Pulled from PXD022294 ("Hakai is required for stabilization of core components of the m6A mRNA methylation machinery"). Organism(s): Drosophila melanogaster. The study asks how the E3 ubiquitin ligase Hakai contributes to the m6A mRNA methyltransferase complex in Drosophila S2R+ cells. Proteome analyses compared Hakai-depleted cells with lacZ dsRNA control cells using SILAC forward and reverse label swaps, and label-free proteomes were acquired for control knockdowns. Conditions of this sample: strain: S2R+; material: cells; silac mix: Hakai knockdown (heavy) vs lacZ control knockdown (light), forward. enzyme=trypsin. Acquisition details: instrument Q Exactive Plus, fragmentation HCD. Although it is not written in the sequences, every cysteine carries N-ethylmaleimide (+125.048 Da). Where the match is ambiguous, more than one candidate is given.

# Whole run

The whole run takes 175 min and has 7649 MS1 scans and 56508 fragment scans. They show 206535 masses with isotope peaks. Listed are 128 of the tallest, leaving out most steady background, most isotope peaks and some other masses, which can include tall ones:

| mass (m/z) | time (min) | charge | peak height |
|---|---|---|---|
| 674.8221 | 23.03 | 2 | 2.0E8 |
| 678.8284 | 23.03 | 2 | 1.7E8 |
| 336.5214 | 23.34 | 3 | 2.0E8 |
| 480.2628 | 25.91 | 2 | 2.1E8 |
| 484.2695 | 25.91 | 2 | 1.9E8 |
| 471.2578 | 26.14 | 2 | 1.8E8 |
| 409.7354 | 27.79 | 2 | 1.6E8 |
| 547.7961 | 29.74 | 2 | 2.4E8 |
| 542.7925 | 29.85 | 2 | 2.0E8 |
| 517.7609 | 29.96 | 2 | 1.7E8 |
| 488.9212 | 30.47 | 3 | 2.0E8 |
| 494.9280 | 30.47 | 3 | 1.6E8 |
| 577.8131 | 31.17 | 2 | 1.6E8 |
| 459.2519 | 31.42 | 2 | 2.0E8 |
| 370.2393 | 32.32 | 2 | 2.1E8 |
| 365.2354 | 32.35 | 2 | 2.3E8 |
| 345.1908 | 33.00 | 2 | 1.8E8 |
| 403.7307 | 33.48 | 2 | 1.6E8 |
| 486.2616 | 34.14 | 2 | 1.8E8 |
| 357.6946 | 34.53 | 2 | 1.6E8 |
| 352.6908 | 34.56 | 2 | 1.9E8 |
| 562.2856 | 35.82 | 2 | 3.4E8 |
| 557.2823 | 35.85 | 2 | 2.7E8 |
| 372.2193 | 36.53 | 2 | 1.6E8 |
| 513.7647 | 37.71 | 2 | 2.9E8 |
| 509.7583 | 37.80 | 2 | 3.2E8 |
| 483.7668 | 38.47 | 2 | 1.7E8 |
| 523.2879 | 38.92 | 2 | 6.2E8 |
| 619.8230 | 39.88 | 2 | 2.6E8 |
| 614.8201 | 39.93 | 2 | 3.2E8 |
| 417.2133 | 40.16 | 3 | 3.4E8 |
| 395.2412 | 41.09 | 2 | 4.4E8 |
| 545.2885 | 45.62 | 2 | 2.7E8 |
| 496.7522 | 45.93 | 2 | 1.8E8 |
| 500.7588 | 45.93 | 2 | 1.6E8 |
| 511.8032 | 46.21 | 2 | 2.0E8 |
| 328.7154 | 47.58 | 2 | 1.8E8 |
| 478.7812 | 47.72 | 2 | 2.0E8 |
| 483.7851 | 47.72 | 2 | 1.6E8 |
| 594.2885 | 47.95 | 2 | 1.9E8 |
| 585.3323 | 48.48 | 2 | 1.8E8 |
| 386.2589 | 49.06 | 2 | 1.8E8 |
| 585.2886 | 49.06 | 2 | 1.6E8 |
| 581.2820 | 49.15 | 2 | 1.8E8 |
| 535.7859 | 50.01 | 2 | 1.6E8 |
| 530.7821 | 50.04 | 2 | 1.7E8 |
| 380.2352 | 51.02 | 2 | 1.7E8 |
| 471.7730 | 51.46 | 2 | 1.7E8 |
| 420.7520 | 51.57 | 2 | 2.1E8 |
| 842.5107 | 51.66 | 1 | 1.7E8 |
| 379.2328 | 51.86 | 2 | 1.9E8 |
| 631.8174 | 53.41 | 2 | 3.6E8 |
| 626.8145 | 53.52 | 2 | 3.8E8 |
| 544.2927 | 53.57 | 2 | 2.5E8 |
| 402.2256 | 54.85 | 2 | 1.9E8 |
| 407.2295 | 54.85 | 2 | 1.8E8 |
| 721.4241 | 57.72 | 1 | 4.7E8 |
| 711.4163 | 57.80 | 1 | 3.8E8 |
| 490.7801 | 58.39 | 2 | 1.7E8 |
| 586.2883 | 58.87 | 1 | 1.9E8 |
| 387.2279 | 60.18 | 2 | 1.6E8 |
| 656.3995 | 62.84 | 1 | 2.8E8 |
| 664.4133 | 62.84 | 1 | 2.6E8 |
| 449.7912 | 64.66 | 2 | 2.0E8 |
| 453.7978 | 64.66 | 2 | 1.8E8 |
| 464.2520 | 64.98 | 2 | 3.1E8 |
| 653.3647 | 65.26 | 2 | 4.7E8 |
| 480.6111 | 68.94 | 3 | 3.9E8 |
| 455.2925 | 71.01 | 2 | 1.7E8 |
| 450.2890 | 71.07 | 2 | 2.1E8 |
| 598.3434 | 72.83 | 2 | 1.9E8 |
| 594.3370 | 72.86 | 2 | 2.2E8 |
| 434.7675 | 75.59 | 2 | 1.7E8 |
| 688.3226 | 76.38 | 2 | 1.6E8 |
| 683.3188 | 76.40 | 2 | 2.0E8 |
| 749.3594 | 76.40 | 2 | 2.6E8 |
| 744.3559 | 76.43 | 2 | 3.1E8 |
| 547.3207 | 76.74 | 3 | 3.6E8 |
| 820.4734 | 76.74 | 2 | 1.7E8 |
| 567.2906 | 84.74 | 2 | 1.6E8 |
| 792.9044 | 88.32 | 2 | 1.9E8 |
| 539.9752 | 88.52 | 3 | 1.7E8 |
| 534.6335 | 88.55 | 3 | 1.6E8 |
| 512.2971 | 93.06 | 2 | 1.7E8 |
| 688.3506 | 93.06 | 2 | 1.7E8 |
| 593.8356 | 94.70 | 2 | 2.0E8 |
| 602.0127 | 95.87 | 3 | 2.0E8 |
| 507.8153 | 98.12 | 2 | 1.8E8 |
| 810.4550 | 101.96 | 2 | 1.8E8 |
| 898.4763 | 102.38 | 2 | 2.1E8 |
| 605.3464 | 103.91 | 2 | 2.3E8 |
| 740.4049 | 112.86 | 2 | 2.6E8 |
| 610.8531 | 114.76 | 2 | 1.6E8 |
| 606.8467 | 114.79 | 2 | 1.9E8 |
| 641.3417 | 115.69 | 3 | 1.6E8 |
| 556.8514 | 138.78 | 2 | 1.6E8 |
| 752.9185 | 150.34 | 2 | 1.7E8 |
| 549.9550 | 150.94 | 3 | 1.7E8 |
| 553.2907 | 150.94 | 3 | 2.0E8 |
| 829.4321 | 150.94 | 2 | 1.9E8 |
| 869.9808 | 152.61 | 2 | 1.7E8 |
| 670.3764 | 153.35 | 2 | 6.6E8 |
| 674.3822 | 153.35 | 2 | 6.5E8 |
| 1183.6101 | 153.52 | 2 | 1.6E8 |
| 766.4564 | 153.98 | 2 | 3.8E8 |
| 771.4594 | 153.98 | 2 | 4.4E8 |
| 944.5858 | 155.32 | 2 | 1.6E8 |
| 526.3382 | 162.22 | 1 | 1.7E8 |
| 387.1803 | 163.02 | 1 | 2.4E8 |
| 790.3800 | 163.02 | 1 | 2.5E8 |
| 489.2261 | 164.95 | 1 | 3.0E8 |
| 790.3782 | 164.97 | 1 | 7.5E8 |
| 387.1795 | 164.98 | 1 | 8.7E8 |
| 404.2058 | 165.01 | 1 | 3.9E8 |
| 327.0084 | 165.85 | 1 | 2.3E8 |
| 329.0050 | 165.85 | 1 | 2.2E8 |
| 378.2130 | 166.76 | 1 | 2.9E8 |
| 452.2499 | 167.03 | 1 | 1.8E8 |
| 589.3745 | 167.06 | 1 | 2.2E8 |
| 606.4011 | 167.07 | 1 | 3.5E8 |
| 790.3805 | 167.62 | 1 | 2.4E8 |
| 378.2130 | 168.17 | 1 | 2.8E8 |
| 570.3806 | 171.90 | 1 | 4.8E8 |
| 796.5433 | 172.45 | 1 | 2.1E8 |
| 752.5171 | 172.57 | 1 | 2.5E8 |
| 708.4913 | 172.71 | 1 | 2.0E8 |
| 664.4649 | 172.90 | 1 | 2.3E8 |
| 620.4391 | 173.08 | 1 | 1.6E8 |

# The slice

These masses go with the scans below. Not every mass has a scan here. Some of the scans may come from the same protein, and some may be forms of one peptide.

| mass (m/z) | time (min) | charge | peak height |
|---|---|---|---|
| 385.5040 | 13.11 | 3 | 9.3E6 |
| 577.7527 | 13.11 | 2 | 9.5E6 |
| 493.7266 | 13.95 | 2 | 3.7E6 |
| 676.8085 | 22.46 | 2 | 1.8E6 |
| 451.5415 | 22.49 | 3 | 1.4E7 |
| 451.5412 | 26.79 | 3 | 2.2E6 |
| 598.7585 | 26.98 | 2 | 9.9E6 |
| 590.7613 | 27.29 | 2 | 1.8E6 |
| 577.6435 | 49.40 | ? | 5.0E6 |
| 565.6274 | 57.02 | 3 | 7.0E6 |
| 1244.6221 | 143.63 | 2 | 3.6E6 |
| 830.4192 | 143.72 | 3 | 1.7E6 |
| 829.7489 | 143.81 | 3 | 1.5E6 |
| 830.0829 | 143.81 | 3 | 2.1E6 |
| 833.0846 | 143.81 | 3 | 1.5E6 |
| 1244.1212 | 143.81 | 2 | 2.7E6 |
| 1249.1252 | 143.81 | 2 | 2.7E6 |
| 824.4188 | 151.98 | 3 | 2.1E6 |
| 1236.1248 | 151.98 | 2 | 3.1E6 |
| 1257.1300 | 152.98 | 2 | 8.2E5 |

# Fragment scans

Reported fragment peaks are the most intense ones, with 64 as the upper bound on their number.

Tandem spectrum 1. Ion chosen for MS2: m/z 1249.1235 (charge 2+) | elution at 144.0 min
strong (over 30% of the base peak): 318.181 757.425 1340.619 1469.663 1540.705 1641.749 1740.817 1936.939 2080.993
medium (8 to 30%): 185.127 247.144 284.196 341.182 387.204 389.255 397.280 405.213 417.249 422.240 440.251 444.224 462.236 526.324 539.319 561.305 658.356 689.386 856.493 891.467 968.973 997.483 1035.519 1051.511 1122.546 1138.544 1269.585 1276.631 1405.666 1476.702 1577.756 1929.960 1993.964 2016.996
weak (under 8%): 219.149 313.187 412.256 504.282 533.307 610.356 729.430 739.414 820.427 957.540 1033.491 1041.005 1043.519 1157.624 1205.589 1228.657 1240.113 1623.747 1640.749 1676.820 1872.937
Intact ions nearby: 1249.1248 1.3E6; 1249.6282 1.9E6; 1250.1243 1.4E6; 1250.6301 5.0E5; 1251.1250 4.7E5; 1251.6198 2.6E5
Identified fragments: y1 = 185.13 | y2 = 284.20 | y3 = 397.28 | y4 = 526.32 | y5 = 689.39 | y6 = 820.43 | y7 = 891.47 | y9 = 1035.52 | y10 = 1122.55 | y11 = 1269.59 | y12 = 1340.62 | y13 = 1469.66 | y14 = 1540.71 | y15 = 1641.75 | y16 = 1740.82 | y18 = 1936.94 | y18^2+ = 968.97 | y19 = 1993.96 | y19^2+ = 997.48 | y20 = 2080.99 | y20^2+ = 1041.01 | b2 = 247.14 | b3 = 318.18 | b4 = 417.25 | b5 = 504.28 | b6 = 561.31 | b7 = 658.36 | b8 = 757.43 | b9 = 856.49 | b10 = 957.54 | b12 = 1157.62 | b13 = 1228.66 | y11-64 = 1205.59 | y12-64 = 1276.63 | y13-64 = 1405.67 | y14-64 = 1476.70 | y15-64 = 1577.76 | y15-18 = 1623.75 | y16-64 = 1676.82 | y18-64 = 1872.94 | y19-64 = 1929.96 | y20-64 = 2017.00 | b8-18 = 739.41 | a2 = 219.15 | a4 = 389.26 | a6 = 533.31 | a8 = 729.43 | prec-18^2+ = 1240.11 | internal VSGP = 341.18 | internal FAVS = 405.21
Candidate sequences:
  VFAVSGPVVTAEAM(ox)SGSAMYELVR(+10) 98%

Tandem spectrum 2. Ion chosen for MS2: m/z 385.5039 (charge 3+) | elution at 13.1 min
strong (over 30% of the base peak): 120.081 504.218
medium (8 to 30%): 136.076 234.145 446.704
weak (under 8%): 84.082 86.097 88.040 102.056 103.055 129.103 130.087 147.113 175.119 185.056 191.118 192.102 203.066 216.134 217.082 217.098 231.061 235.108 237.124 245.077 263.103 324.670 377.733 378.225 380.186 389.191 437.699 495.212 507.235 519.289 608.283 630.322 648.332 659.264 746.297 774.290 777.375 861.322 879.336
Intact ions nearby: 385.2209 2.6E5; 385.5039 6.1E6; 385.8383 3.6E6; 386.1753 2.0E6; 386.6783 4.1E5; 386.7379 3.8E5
Identified fragments: y1 = 147.11 | y2 = 234.15 | y4 = 519.29 | y5 = 648.33 | y5^2+ = 324.67 | y6 = 777.38 | y6^2+ = 389.19 | y7^2+ = 446.70 | y8^2+ = 504.22 | b2 = 263.10 | y1-18 = 129.10 | y1-17 = 130.09 | y2-18 = 216.13 | y5-18 = 630.32 | y6-18^2+ = 380.19 | y7-18^2+ = 437.70 | y8-18^2+ = 495.21 | a2 = 235.11 | internal DD-28 = 203.07 | internal ES = 217.08 | internal DD = 231.06 | internal DE = 245.08 | imm(K-17) = 84.08 | imm(D) = 88.04 | imm(E) = 102.06 | imm(F) = 120.08
Candidate sequences:
  FDDEERESK 99%

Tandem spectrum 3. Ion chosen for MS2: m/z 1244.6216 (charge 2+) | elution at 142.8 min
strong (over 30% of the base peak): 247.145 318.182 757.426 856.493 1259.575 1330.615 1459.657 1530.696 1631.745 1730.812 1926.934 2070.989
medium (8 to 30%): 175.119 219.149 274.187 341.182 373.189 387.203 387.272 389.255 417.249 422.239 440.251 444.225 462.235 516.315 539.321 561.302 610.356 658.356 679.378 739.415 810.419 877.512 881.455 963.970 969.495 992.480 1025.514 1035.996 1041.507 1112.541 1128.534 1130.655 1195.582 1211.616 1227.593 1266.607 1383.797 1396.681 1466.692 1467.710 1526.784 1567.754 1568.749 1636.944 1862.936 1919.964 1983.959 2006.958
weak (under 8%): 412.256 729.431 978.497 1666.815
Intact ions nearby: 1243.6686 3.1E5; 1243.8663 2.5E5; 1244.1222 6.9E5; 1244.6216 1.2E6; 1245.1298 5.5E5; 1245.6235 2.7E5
Identified fragments: y1 = 175.12 | y2 = 274.19 | y3 = 387.27 | y4 = 516.32 | y5 = 679.38 | y6 = 810.42 | y7 = 881.46 | y9 = 1025.51 | y10 = 1112.54 | y11 = 1259.58 | y12 = 1330.62 | y13 = 1459.66 | y14 = 1530.70 | y15 = 1631.75 | y16 = 1730.81 | y18 = 1926.93 | y18^2+ = 963.97 | y19 = 1983.96 | y19^2+ = 992.48 | y20 = 2070.99 | y20^2+ = 1036.00 | b2 = 247.15 | b3 = 318.18 | b4 = 417.25 | b6 = 561.30 | b7 = 658.36 | b8 = 757.43 | b9 = 856.49 | y11-64 = 1195.58 | y14-64 = 1466.69 | y15-64 = 1567.75 | y16-64 = 1666.82 | y18-64 = 1862.94 | y19-64 = 1919.96 | b8-18 = 739.42 | a2 = 219.15 | a4 = 389.26 | a8 = 729.43 | internal VSGP = 341.18 | y15-64 isotope = 1568.75
Candidate sequences:
  VFAVSGPVVTAEAM(ox)SGSAMYELVR with an M+1 precursor 99%

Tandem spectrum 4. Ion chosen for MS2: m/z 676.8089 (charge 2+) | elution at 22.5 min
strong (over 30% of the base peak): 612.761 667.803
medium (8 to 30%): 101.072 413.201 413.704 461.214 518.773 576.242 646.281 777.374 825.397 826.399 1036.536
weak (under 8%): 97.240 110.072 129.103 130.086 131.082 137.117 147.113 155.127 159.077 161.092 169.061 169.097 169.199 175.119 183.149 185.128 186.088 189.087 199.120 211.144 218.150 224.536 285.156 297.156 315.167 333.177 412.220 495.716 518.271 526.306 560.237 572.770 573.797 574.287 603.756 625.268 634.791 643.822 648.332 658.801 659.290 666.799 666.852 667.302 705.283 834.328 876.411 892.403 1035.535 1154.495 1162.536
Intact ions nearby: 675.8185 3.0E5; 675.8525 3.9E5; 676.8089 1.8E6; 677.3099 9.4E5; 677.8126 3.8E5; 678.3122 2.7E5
Compared with scan 2, this peptide measures about 198.11 Da heavier. The peaks in common include that scan's y1, y5 and y6. Shifted by that mass: that scan's b2 to 461.21 (b3 here).
Identified fragments: y1 = 147.11 | y5 = 648.33 | y6 = 777.37 | y7 = 892.40 | y9 = 1154.50 | b1 = 199.12 | b3 = 461.21 | b4 = 576.24 | b5 = 705.28 | b6 = 834.33 | b7^2+ = 495.72 | b8^2+ = 560.24 | b9^2+ = 603.76 | y1-18 = 129.10 | y1-17 = 130.09 | prec-18^2+ = 667.80
Candidate sequences:
  (ac)-RFDDEERESK 85%
  another sequence or form 15%

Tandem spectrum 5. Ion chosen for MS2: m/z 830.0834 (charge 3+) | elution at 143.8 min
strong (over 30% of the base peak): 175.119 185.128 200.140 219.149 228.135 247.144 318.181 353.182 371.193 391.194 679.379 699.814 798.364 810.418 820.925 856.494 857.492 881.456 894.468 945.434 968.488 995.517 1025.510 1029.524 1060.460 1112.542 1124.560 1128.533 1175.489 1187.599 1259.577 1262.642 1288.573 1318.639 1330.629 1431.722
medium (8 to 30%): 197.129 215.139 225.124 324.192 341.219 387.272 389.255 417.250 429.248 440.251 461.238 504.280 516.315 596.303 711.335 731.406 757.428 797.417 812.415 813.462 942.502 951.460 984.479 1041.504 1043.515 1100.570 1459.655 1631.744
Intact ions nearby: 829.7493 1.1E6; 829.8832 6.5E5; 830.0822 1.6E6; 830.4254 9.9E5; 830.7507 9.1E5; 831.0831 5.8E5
Identified fragments: y1 = 175.12 | y3 = 387.27 | y4 = 516.32 | y5 = 679.38 | y6 = 810.42 | y7 = 881.46 | y8 = 968.49 | y9 = 1025.51 | y10 = 1112.54 | y11 = 1259.58 | y13 = 1459.66 | y15 = 1631.74 | b2 = 247.14 | b3 = 318.18 | b4 = 417.25 | b5 = 504.28 | b8 = 757.43 | b9 = 856.49 | y8-17 = 951.46 | a2 = 219.15 | a4 = 389.26 | b9 isotope = 857.49
Candidate sequences:
  VFAVSGPVVTAEAM(ox)SGSAMYELVR with an M+1 precursor 99%

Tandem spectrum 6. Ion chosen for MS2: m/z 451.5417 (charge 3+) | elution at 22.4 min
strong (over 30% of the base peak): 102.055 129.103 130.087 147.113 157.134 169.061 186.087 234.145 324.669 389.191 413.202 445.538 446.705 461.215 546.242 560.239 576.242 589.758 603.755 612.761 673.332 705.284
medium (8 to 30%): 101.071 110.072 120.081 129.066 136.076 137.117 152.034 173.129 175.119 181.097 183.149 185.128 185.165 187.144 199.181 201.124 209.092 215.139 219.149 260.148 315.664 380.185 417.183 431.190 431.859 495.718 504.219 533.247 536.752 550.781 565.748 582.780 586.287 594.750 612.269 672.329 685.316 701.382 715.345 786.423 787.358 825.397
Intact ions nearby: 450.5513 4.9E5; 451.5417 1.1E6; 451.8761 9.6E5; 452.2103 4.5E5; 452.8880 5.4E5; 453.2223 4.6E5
The same neutral mass as scan 4, in a different charge state and at about the same time. Recurring here: that scan's b3, b4, b5, b7^2+, b8^2+, b9^2+ and y1.
Identified fragments: y1 = 147.11 | y2 = 234.15 | y4^2+ = 260.15 | y5^2+ = 324.67 | y6^2+ = 389.19 | y7^2+ = 446.71 | y8^2+ = 504.22 | b3 = 461.22 | b4 = 576.24 | b5 = 705.28 | b7^2+ = 495.72 | b8^2+ = 560.24 | b9^2+ = 603.76 | y1-18 = 129.10 | y1-17 = 130.09 | y5-18^2+ = 315.66 | y6-18^2+ = 380.19 | b9-18^2+ = 594.75 | prec-18^3+ = 445.54 | imm(E) = 102.06 | imm(F) = 120.08
Candidate sequences:
  (ac)-RFDDEERESK 80%
  another sequence or form 20%

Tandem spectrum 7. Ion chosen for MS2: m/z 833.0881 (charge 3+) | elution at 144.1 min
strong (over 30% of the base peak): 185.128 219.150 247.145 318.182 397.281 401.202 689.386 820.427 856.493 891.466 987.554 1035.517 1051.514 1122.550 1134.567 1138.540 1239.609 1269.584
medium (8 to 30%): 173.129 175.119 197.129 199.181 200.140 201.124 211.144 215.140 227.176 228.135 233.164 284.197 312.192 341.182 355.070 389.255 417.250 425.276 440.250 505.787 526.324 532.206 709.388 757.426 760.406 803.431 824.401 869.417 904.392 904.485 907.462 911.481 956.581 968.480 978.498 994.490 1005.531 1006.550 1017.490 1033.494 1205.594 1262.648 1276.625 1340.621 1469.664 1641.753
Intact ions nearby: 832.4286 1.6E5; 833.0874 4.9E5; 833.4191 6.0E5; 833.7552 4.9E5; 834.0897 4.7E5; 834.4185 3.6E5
Same neutral mass as scan 1, in a different charge state and at about the same time. Recurring here: that scan's y6, y7, y9, y10, y11, y12, y13 and y15.
Identified fragments: y1 = 185.13 | y2 = 284.20 | y3 = 397.28 | y4 = 526.32 | y5 = 689.39 | y6 = 820.43 | y7 = 891.47 | y8 = 978.50 | y9 = 1035.52 | y10 = 1122.55 | y11 = 1269.58 | y12 = 1340.62 | y13 = 1469.66 | y15 = 1641.75 | b2 = 247.15 | b3 = 318.18 | b4 = 417.25 | b8 = 757.43 | b9 = 856.49 | y11-64 = 1205.59 | y12-64 = 1276.63 | a2 = 219.15 | a4 = 389.26 | internal VT-28 = 173.13 | internal PV = 197.13 | internal VT = 201.12 | internal VSGP = 341.18 | internal VTAE = 401.20
Candidate sequences:
  VFAVSGPVVTAEAM(ox)SGSAMYELVR(+10) 95%

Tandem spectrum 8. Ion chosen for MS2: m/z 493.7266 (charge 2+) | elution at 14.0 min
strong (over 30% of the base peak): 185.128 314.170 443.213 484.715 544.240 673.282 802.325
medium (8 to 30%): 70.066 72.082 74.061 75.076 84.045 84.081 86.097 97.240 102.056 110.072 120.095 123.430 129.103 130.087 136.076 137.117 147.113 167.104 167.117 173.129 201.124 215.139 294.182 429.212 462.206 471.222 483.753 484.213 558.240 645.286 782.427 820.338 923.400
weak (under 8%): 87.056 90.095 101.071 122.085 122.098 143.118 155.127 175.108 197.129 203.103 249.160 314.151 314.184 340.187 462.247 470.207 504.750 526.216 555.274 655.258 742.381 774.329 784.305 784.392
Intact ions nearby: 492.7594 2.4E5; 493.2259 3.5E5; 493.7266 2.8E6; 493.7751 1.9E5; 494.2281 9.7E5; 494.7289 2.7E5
Identified fragments: y1 = 185.13 | y2 = 314.17 | y3 = 443.21 | y4 = 558.24 | y6 = 820.34 | b2 = 314.18 | b3 = 429.21 | b4 = 544.24 | b5 = 673.28 | b6 = 802.33 | y1-18 = 167.12 | a5 = 645.29 | a6 = 774.33 | imm(E-18) = 84.05 | imm(E) = 102.06
Candidate sequences:
  R(+10)FDDEER(+10) 99%

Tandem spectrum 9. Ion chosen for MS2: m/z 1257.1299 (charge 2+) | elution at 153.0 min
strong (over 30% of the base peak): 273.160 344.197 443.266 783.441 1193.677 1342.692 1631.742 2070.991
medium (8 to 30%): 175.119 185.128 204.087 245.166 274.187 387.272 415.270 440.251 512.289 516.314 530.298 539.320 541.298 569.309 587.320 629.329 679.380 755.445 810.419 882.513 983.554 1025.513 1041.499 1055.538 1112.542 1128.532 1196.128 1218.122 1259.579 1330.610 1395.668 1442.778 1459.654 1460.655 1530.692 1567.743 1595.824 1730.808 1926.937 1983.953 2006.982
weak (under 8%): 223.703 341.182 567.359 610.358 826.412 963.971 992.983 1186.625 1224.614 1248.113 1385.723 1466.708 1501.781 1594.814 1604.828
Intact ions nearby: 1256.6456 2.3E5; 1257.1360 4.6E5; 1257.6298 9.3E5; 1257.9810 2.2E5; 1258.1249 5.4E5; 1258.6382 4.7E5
Identified fragments: y1 = 175.12 | y2 = 274.19 | y3 = 387.27 | y4 = 516.31 | y5 = 679.38 | y6 = 826.41 | y9 = 1041.50 | y10 = 1128.53 | y11 = 1259.58 | y12 = 1330.61 | y13 = 1459.65 | y14 = 1530.69 | y15 = 1631.74 | y16 = 1730.81 | y18 = 1926.94 | y18^2+ = 963.97 | y19 = 1983.95 | y20 = 2070.99 | b2 = 273.16 | b3 = 344.20 | b4 = 443.27 | b5 = 530.30 | b6 = 587.32 | b8 = 783.44 | b9 = 882.51 | b10 = 983.55 | b14 = 1385.72 | y13-64 = 1395.67 | y15-64 = 1567.74 | y20-64 = 2006.98 | y22-17^2+ = 1112.54 | b5-18 = 512.29 | b6-18 = 569.31 | a2 = 245.17 | a4 = 415.27 | a8 = 755.45 | prec-18^2+ = 1248.11 | internal VSGP = 341.18 | y13 isotope = 1460.66
Candidate sequences:
  (+26)-VFAVSGPVVTAEAMSGSAM(ox)YELVR 55%
  (+26)-VFAVSGPVVTAEAM(ox)SGSAMYELVR 35%
Same sequence; the site is what is uncertain.

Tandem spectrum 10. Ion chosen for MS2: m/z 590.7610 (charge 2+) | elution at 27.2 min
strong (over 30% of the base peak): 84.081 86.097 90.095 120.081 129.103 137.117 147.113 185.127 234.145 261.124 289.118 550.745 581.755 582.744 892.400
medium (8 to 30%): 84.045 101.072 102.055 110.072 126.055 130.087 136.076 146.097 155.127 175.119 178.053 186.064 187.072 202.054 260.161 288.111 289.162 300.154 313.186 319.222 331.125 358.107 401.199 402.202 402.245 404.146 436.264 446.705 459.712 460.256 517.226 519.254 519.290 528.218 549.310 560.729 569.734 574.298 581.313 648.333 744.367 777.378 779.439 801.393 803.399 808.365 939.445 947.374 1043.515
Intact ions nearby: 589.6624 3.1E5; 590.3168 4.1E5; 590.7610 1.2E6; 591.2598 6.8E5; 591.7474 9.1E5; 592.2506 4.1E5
Identified fragments: y1 = 147.11 | y2 = 234.15 | y4 = 519.29 | y5 = 648.33 | y6 = 777.38 | y7 = 892.40 | y7^2+ = 446.71 | b2 = 289.12 | b3 = 404.15 | b7 = 947.37 | y1-18 = 129.10 | y1-17 = 130.09 | a1 = 146.10 | a2 = 261.12 | prec-18^2+ = 581.76 | imm(E-18) = 84.05 | imm(K-17) = 84.08 | imm(E) = 102.06 | imm(F) = 120.08
Candidate sequences:
  (+26)-FDDEERESK 50%
  another sequence or form 50%

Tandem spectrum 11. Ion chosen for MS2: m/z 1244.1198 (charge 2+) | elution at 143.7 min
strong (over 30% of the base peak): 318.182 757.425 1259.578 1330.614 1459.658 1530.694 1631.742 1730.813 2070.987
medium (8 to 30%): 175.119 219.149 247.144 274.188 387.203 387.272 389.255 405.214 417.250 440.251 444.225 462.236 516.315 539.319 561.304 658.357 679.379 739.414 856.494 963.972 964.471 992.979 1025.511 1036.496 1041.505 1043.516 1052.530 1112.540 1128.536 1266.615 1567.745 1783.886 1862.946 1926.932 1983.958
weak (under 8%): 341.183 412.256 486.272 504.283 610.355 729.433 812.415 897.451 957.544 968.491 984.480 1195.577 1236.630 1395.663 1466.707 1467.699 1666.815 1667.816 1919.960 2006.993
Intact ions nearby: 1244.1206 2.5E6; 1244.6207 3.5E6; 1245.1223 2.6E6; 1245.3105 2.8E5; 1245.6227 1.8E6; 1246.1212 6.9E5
Relative to scan 1, the neutral mass is about 10.01 Da lighter. Shared peaks include that scan's b3, b4, b5, b6, b7, b8, b9 and b10. Moved by the same mass: scan 1's y1 to 175.12, y2 to 274.19, y3 to 387.27, y4 to 516.32, y5 to 679.38.
Identified fragments: y1 = 175.12 | y2 = 274.19 | y3 = 387.27 | y4 = 516.32 | y5 = 679.38 | y7 = 897.45 | y8 = 984.48 | y9 = 1041.51 | y10 = 1128.54 | y11 = 1259.58 | y12 = 1330.61 | y13 = 1459.66 | y14 = 1530.69 | y15 = 1631.74 | y16 = 1730.81 | y18 = 1926.93 | y18^2+ = 963.97 | y19 = 1983.96 | y20 = 2070.99 | b2 = 247.14 | b3 = 318.18 | b4 = 417.25 | b5 = 504.28 | b6 = 561.30 | b7 = 658.36 | b8 = 757.43 | b9 = 856.49 | b10 = 957.54 | y11-64 = 1195.58 | y12-64 = 1266.62 | y13-64 = 1395.66 | y15-64 = 1567.75 | y16-64 = 1666.82 | y18-64 = 1862.95 | y19-64 = 1919.96 | y20-64 = 2006.99 | y22-17^2+ = 1112.54 | b5-18 = 486.27 | b8-18 = 739.41 | a2 = 219.15 | a4 = 389.26 | a8 = 729.43 | internal VSGP = 341.18 | internal FAVS = 405.21 | y18^2+ isotope = 964.47 | y16-64 isotope = 1667.82
Candidate sequences:
  VFAVSGPVVTAEAMSGSAM(ox)YELVR 98%

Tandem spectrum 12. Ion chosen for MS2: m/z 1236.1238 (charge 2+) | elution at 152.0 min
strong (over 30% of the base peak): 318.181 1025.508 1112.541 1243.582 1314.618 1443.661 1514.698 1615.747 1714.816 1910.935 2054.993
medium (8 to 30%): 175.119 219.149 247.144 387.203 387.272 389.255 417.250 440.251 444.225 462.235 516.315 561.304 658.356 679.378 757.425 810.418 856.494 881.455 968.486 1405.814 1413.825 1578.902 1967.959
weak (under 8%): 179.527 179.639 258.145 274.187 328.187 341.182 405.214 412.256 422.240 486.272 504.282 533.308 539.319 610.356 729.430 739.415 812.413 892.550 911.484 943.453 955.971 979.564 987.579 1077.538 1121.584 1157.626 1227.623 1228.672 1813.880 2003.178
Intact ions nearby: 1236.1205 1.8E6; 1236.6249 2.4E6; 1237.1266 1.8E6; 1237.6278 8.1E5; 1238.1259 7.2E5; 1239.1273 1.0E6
Relative to scan 11, the neutral mass is about 15.99 Da lighter. Recurring here: that scan's b7, b8, b9, y1, y2, y3, y4 and y5. Moved by the same mass: that scan's y7 to 881.46, y8 to 968.49, y9 to 1025.51, y10 to 1112.54, y11 to 1243.58.
Identified fragments: y1 = 175.12 | y2 = 274.19 | y3 = 387.27 | y4 = 516.32 | y5 = 679.38 | y6 = 810.42 | y7 = 881.46 | y8 = 968.49 | y9 = 1025.51 | y10 = 1112.54 | y11 = 1243.58 | y12 = 1314.62 | y13 = 1443.66 | y14 = 1514.70 | y15 = 1615.75 | y16 = 1714.82 | y17 = 1813.88 | y18 = 1910.94 | y18^2+ = 955.97 | y19 = 1967.96 | y20 = 2054.99 | y21^2+ = 1077.54 | b2 = 247.14 | b3 = 318.18 | b4 = 417.25 | b5 = 504.28 | b6 = 561.30 | b7 = 658.36 | b8 = 757.43 | b9 = 856.49 | b12 = 1157.63 | b5-18 = 486.27 | b8-18 = 739.42 | a2 = 219.15 | a4 = 389.26 | a6 = 533.31 | a8 = 729.43 | internal AVS = 258.15 | internal VSGP = 341.18 | internal FAVS = 405.21
Candidate sequences:
  VFAVSGPVVTAEAMSGSAMYELVR 99%

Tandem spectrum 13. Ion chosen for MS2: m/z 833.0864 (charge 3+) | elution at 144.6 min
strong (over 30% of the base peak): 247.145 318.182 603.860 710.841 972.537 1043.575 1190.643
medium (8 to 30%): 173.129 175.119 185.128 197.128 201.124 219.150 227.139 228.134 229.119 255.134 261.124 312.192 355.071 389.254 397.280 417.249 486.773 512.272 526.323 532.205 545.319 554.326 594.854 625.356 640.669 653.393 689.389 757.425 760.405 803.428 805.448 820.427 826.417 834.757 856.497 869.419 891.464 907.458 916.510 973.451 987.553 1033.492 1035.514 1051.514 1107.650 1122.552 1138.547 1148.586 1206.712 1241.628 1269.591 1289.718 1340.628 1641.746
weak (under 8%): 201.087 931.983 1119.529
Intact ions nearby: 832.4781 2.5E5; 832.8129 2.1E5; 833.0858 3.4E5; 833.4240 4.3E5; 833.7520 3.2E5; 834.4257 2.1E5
Same neutral mass as scan 1, in a different charge state. Shared peaks include that scan's y5, y6, y7, y9, y10, y11, y12 and y15.
Identified fragments: y1 = 185.13 | y3 = 397.28 | y4 = 526.32 | y5 = 689.39 | y6 = 820.43 | y7 = 891.46 | y9 = 1035.51 | y10 = 1122.55 | y11 = 1269.59 | y12 = 1340.63 | y15 = 1641.75 | b2 = 247.15 | b3 = 318.18 | b4 = 417.25 | b8 = 757.43 | b9 = 856.50 | a2 = 219.15 | a4 = 389.25
Candidate sequences:
  VFAVSGPVVTAEAM(ox)SGSAMYELVR(+10) 90%
  VFAVSGPVVTAEAMSGSAM(ox)YELVR(+10) 5%
Same sequence; the site is what is uncertain.

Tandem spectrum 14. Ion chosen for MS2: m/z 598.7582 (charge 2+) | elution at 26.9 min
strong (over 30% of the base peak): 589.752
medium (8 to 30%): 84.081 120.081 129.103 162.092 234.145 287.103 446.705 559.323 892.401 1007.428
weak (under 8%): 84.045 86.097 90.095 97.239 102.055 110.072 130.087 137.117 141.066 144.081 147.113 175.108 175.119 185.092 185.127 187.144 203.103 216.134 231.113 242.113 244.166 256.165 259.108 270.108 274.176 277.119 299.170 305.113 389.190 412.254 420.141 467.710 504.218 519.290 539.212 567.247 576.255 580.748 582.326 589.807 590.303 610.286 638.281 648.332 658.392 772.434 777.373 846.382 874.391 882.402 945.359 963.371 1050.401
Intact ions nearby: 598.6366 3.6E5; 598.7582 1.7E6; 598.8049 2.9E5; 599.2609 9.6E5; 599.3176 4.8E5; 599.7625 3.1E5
Relative to scan 2, this peptide measures about 42.01 Da heavier. Shared peaks include that scan's y1, y2, y4, y5, y6, y6^2+, y7^2+ and y8^2+. Shifted by that mass: that scan's b2 to 305.11.
Identified fragments: y1 = 147.11 | y2 = 234.15 | y4 = 519.29 | y5 = 648.33 | y6 = 777.37 | y6^2+ = 389.19 | y7 = 892.40 | y7^2+ = 446.71 | y8 = 1007.43 | y8^2+ = 504.22 | b2 = 305.11 | b3 = 420.14 | b7 = 963.37 | b8 = 1050.40 | y1-18 = 129.10 | y1-17 = 130.09 | y2-18 = 216.13 | y7-18 = 874.39 | b2-18 = 287.10 | b7-18 = 945.36 | a1 = 162.09 | a2 = 277.12 | prec-18^2+ = 589.75 | imm(E-18) = 84.05 | imm(K-17) = 84.08 | imm(E) = 102.06 | imm(F) = 120.08
Candidate sequences:
  (ac)-FDDEERESK 85%
  another sequence or form 15%

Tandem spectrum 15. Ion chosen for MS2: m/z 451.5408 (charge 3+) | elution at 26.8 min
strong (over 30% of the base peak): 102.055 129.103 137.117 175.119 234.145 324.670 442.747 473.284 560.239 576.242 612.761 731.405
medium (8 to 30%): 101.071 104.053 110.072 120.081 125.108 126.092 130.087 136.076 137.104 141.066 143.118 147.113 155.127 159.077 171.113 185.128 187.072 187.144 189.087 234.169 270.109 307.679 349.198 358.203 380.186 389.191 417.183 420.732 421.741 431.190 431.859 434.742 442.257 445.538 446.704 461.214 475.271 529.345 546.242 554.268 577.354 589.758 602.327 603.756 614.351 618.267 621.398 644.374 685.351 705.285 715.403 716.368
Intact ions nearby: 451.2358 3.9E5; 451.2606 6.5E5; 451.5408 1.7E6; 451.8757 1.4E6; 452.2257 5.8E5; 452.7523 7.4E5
Same neutral mass as scan 4, at another charge, but 4 min later. Recurring here: that scan's b3, b4, b5, b8^2+, b9^2+ and y1.
Identified fragments: y1 = 147.11 | y2 = 234.15 | y5^2+ = 324.67 | y6^2+ = 389.19 | y7^2+ = 446.70 | b3 = 461.21 | b4 = 576.24 | b5 = 705.29 | b8^2+ = 560.24 | b9^2+ = 603.76 | y1-18 = 129.10 | y1-17 = 130.09 | y6-18^2+ = 380.19 | prec-18^3+ = 445.54 | imm(E) = 102.06 | imm(F) = 120.08
Candidate sequences:
  (ac)-RFDDEERESK 80%
  another sequence or form 20%

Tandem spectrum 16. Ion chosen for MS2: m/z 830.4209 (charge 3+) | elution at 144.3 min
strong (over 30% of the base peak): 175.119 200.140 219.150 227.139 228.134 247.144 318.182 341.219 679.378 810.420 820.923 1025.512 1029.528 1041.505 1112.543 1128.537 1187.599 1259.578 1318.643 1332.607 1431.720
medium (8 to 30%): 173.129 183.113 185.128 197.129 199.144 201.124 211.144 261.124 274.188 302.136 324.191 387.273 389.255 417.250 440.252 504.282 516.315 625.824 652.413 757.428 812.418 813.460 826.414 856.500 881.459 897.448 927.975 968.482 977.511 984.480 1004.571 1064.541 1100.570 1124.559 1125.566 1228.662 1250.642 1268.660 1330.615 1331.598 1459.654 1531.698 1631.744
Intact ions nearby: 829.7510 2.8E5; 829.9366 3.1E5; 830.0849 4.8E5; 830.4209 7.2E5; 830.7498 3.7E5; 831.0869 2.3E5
Identified fragments: y1 = 175.12 | y2 = 274.19 | y3 = 387.27 | y4 = 516.32 | y5 = 679.38 | y6 = 826.41 | y7 = 897.45 | y8 = 984.48 | y9 = 1041.51 | y10 = 1128.54 | y11 = 1259.58 | y12 = 1330.62 | y13 = 1459.65 | y15 = 1631.74 | b2 = 247.14 | b3 = 318.18 | b4 = 417.25 | b5 = 504.28 | b8 = 757.43 | b9 = 856.50 | b13 = 1228.66 | y9-64 = 977.51 | y10-64 = 1064.54 | y22-17^2+ = 1112.54 | a2 = 219.15 | a4 = 389.26 | internal VT-28 = 173.13 | internal VT-18 = 183.11 | internal PV = 197.13 | internal VV = 199.14 | internal VT = 201.12 | internal TAE = 302.14
Candidate sequences:
  VFAVSGPVVTAEAMSGSAM(ox)YELVR with an M+2 precursor 60%
  VFAVSGPVVTAEAM(ox)SGSAMYELVR with an M+2 precursor 35%
Same sequence; the site is what is uncertain.

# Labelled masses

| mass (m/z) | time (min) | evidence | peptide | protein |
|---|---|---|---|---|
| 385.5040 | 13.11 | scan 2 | FDDEERESK | Vha68-2 |
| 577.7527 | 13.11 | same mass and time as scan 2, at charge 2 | FDDEERESK | Vha68-2 |
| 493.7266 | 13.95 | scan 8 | R(+10)FDDEER(+10) | Vha68-2 |
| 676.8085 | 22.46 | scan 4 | (ac)-RFDDEERESK | Vha68-2 |
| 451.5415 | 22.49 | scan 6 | (ac)-RFDDEERESK (uncertain) | Vha68-2, if the peptide is right |
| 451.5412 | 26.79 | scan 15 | (ac)-RFDDEERESK (uncertain) | Vha68-2, if the peptide is right |
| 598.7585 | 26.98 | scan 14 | (ac)-FDDEERESK | Vha68-2 |
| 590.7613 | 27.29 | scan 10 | (+26)-FDDEERESK (only a guess) | Vha68-2, if the peptide is right |
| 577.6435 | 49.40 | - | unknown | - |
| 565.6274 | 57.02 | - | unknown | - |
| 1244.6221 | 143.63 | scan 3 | VFAVSGPVVTAEAM(ox)SGSAMYELVR with an M+1 precursor | Vha68-2 |
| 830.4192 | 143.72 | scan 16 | VFAVSGPVVTAEAMSGSAM(ox)YELVR with an M+2 precursor (site uncertain) | Vha68-2 |
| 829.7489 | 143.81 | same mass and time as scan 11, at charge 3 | VFAVSGPVVTAEAMSGSAM(ox)YELVR | Vha68-2 |
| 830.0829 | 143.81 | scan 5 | VFAVSGPVVTAEAM(ox)SGSAMYELVR with an M+1 precursor | Vha68-2 |
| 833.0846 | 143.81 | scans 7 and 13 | VFAVSGPVVTAEAM(ox)SGSAMYELVR(+10) | Vha68-2 |
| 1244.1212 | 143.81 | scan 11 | VFAVSGPVVTAEAMSGSAM(ox)YELVR | Vha68-2 |
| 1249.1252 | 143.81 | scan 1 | VFAVSGPVVTAEAM(ox)SGSAMYELVR(+10) | Vha68-2 |
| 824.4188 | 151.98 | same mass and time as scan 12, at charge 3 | VFAVSGPVVTAEAMSGSAMYELVR | Vha68-2 |
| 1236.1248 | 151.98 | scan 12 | VFAVSGPVVTAEAMSGSAMYELVR | Vha68-2 |
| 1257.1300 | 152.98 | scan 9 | (+26)-VFAVSGPVVTAEAMSGSAM(ox)YELVR (site uncertain) | Vha68-2 |

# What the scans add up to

- Scans 1, 2, 3, 4, 5, 7, 8, 9, 11, 12, 13, 14 and 16: 4 peptides of V-type proton ATPase catalytic subunit A isoform 2 (Vha68-2, Q27331). These scans cover residues 6-15 and 19-42 of its 614 residues. Scans 6, 10 and 15 may belong here too.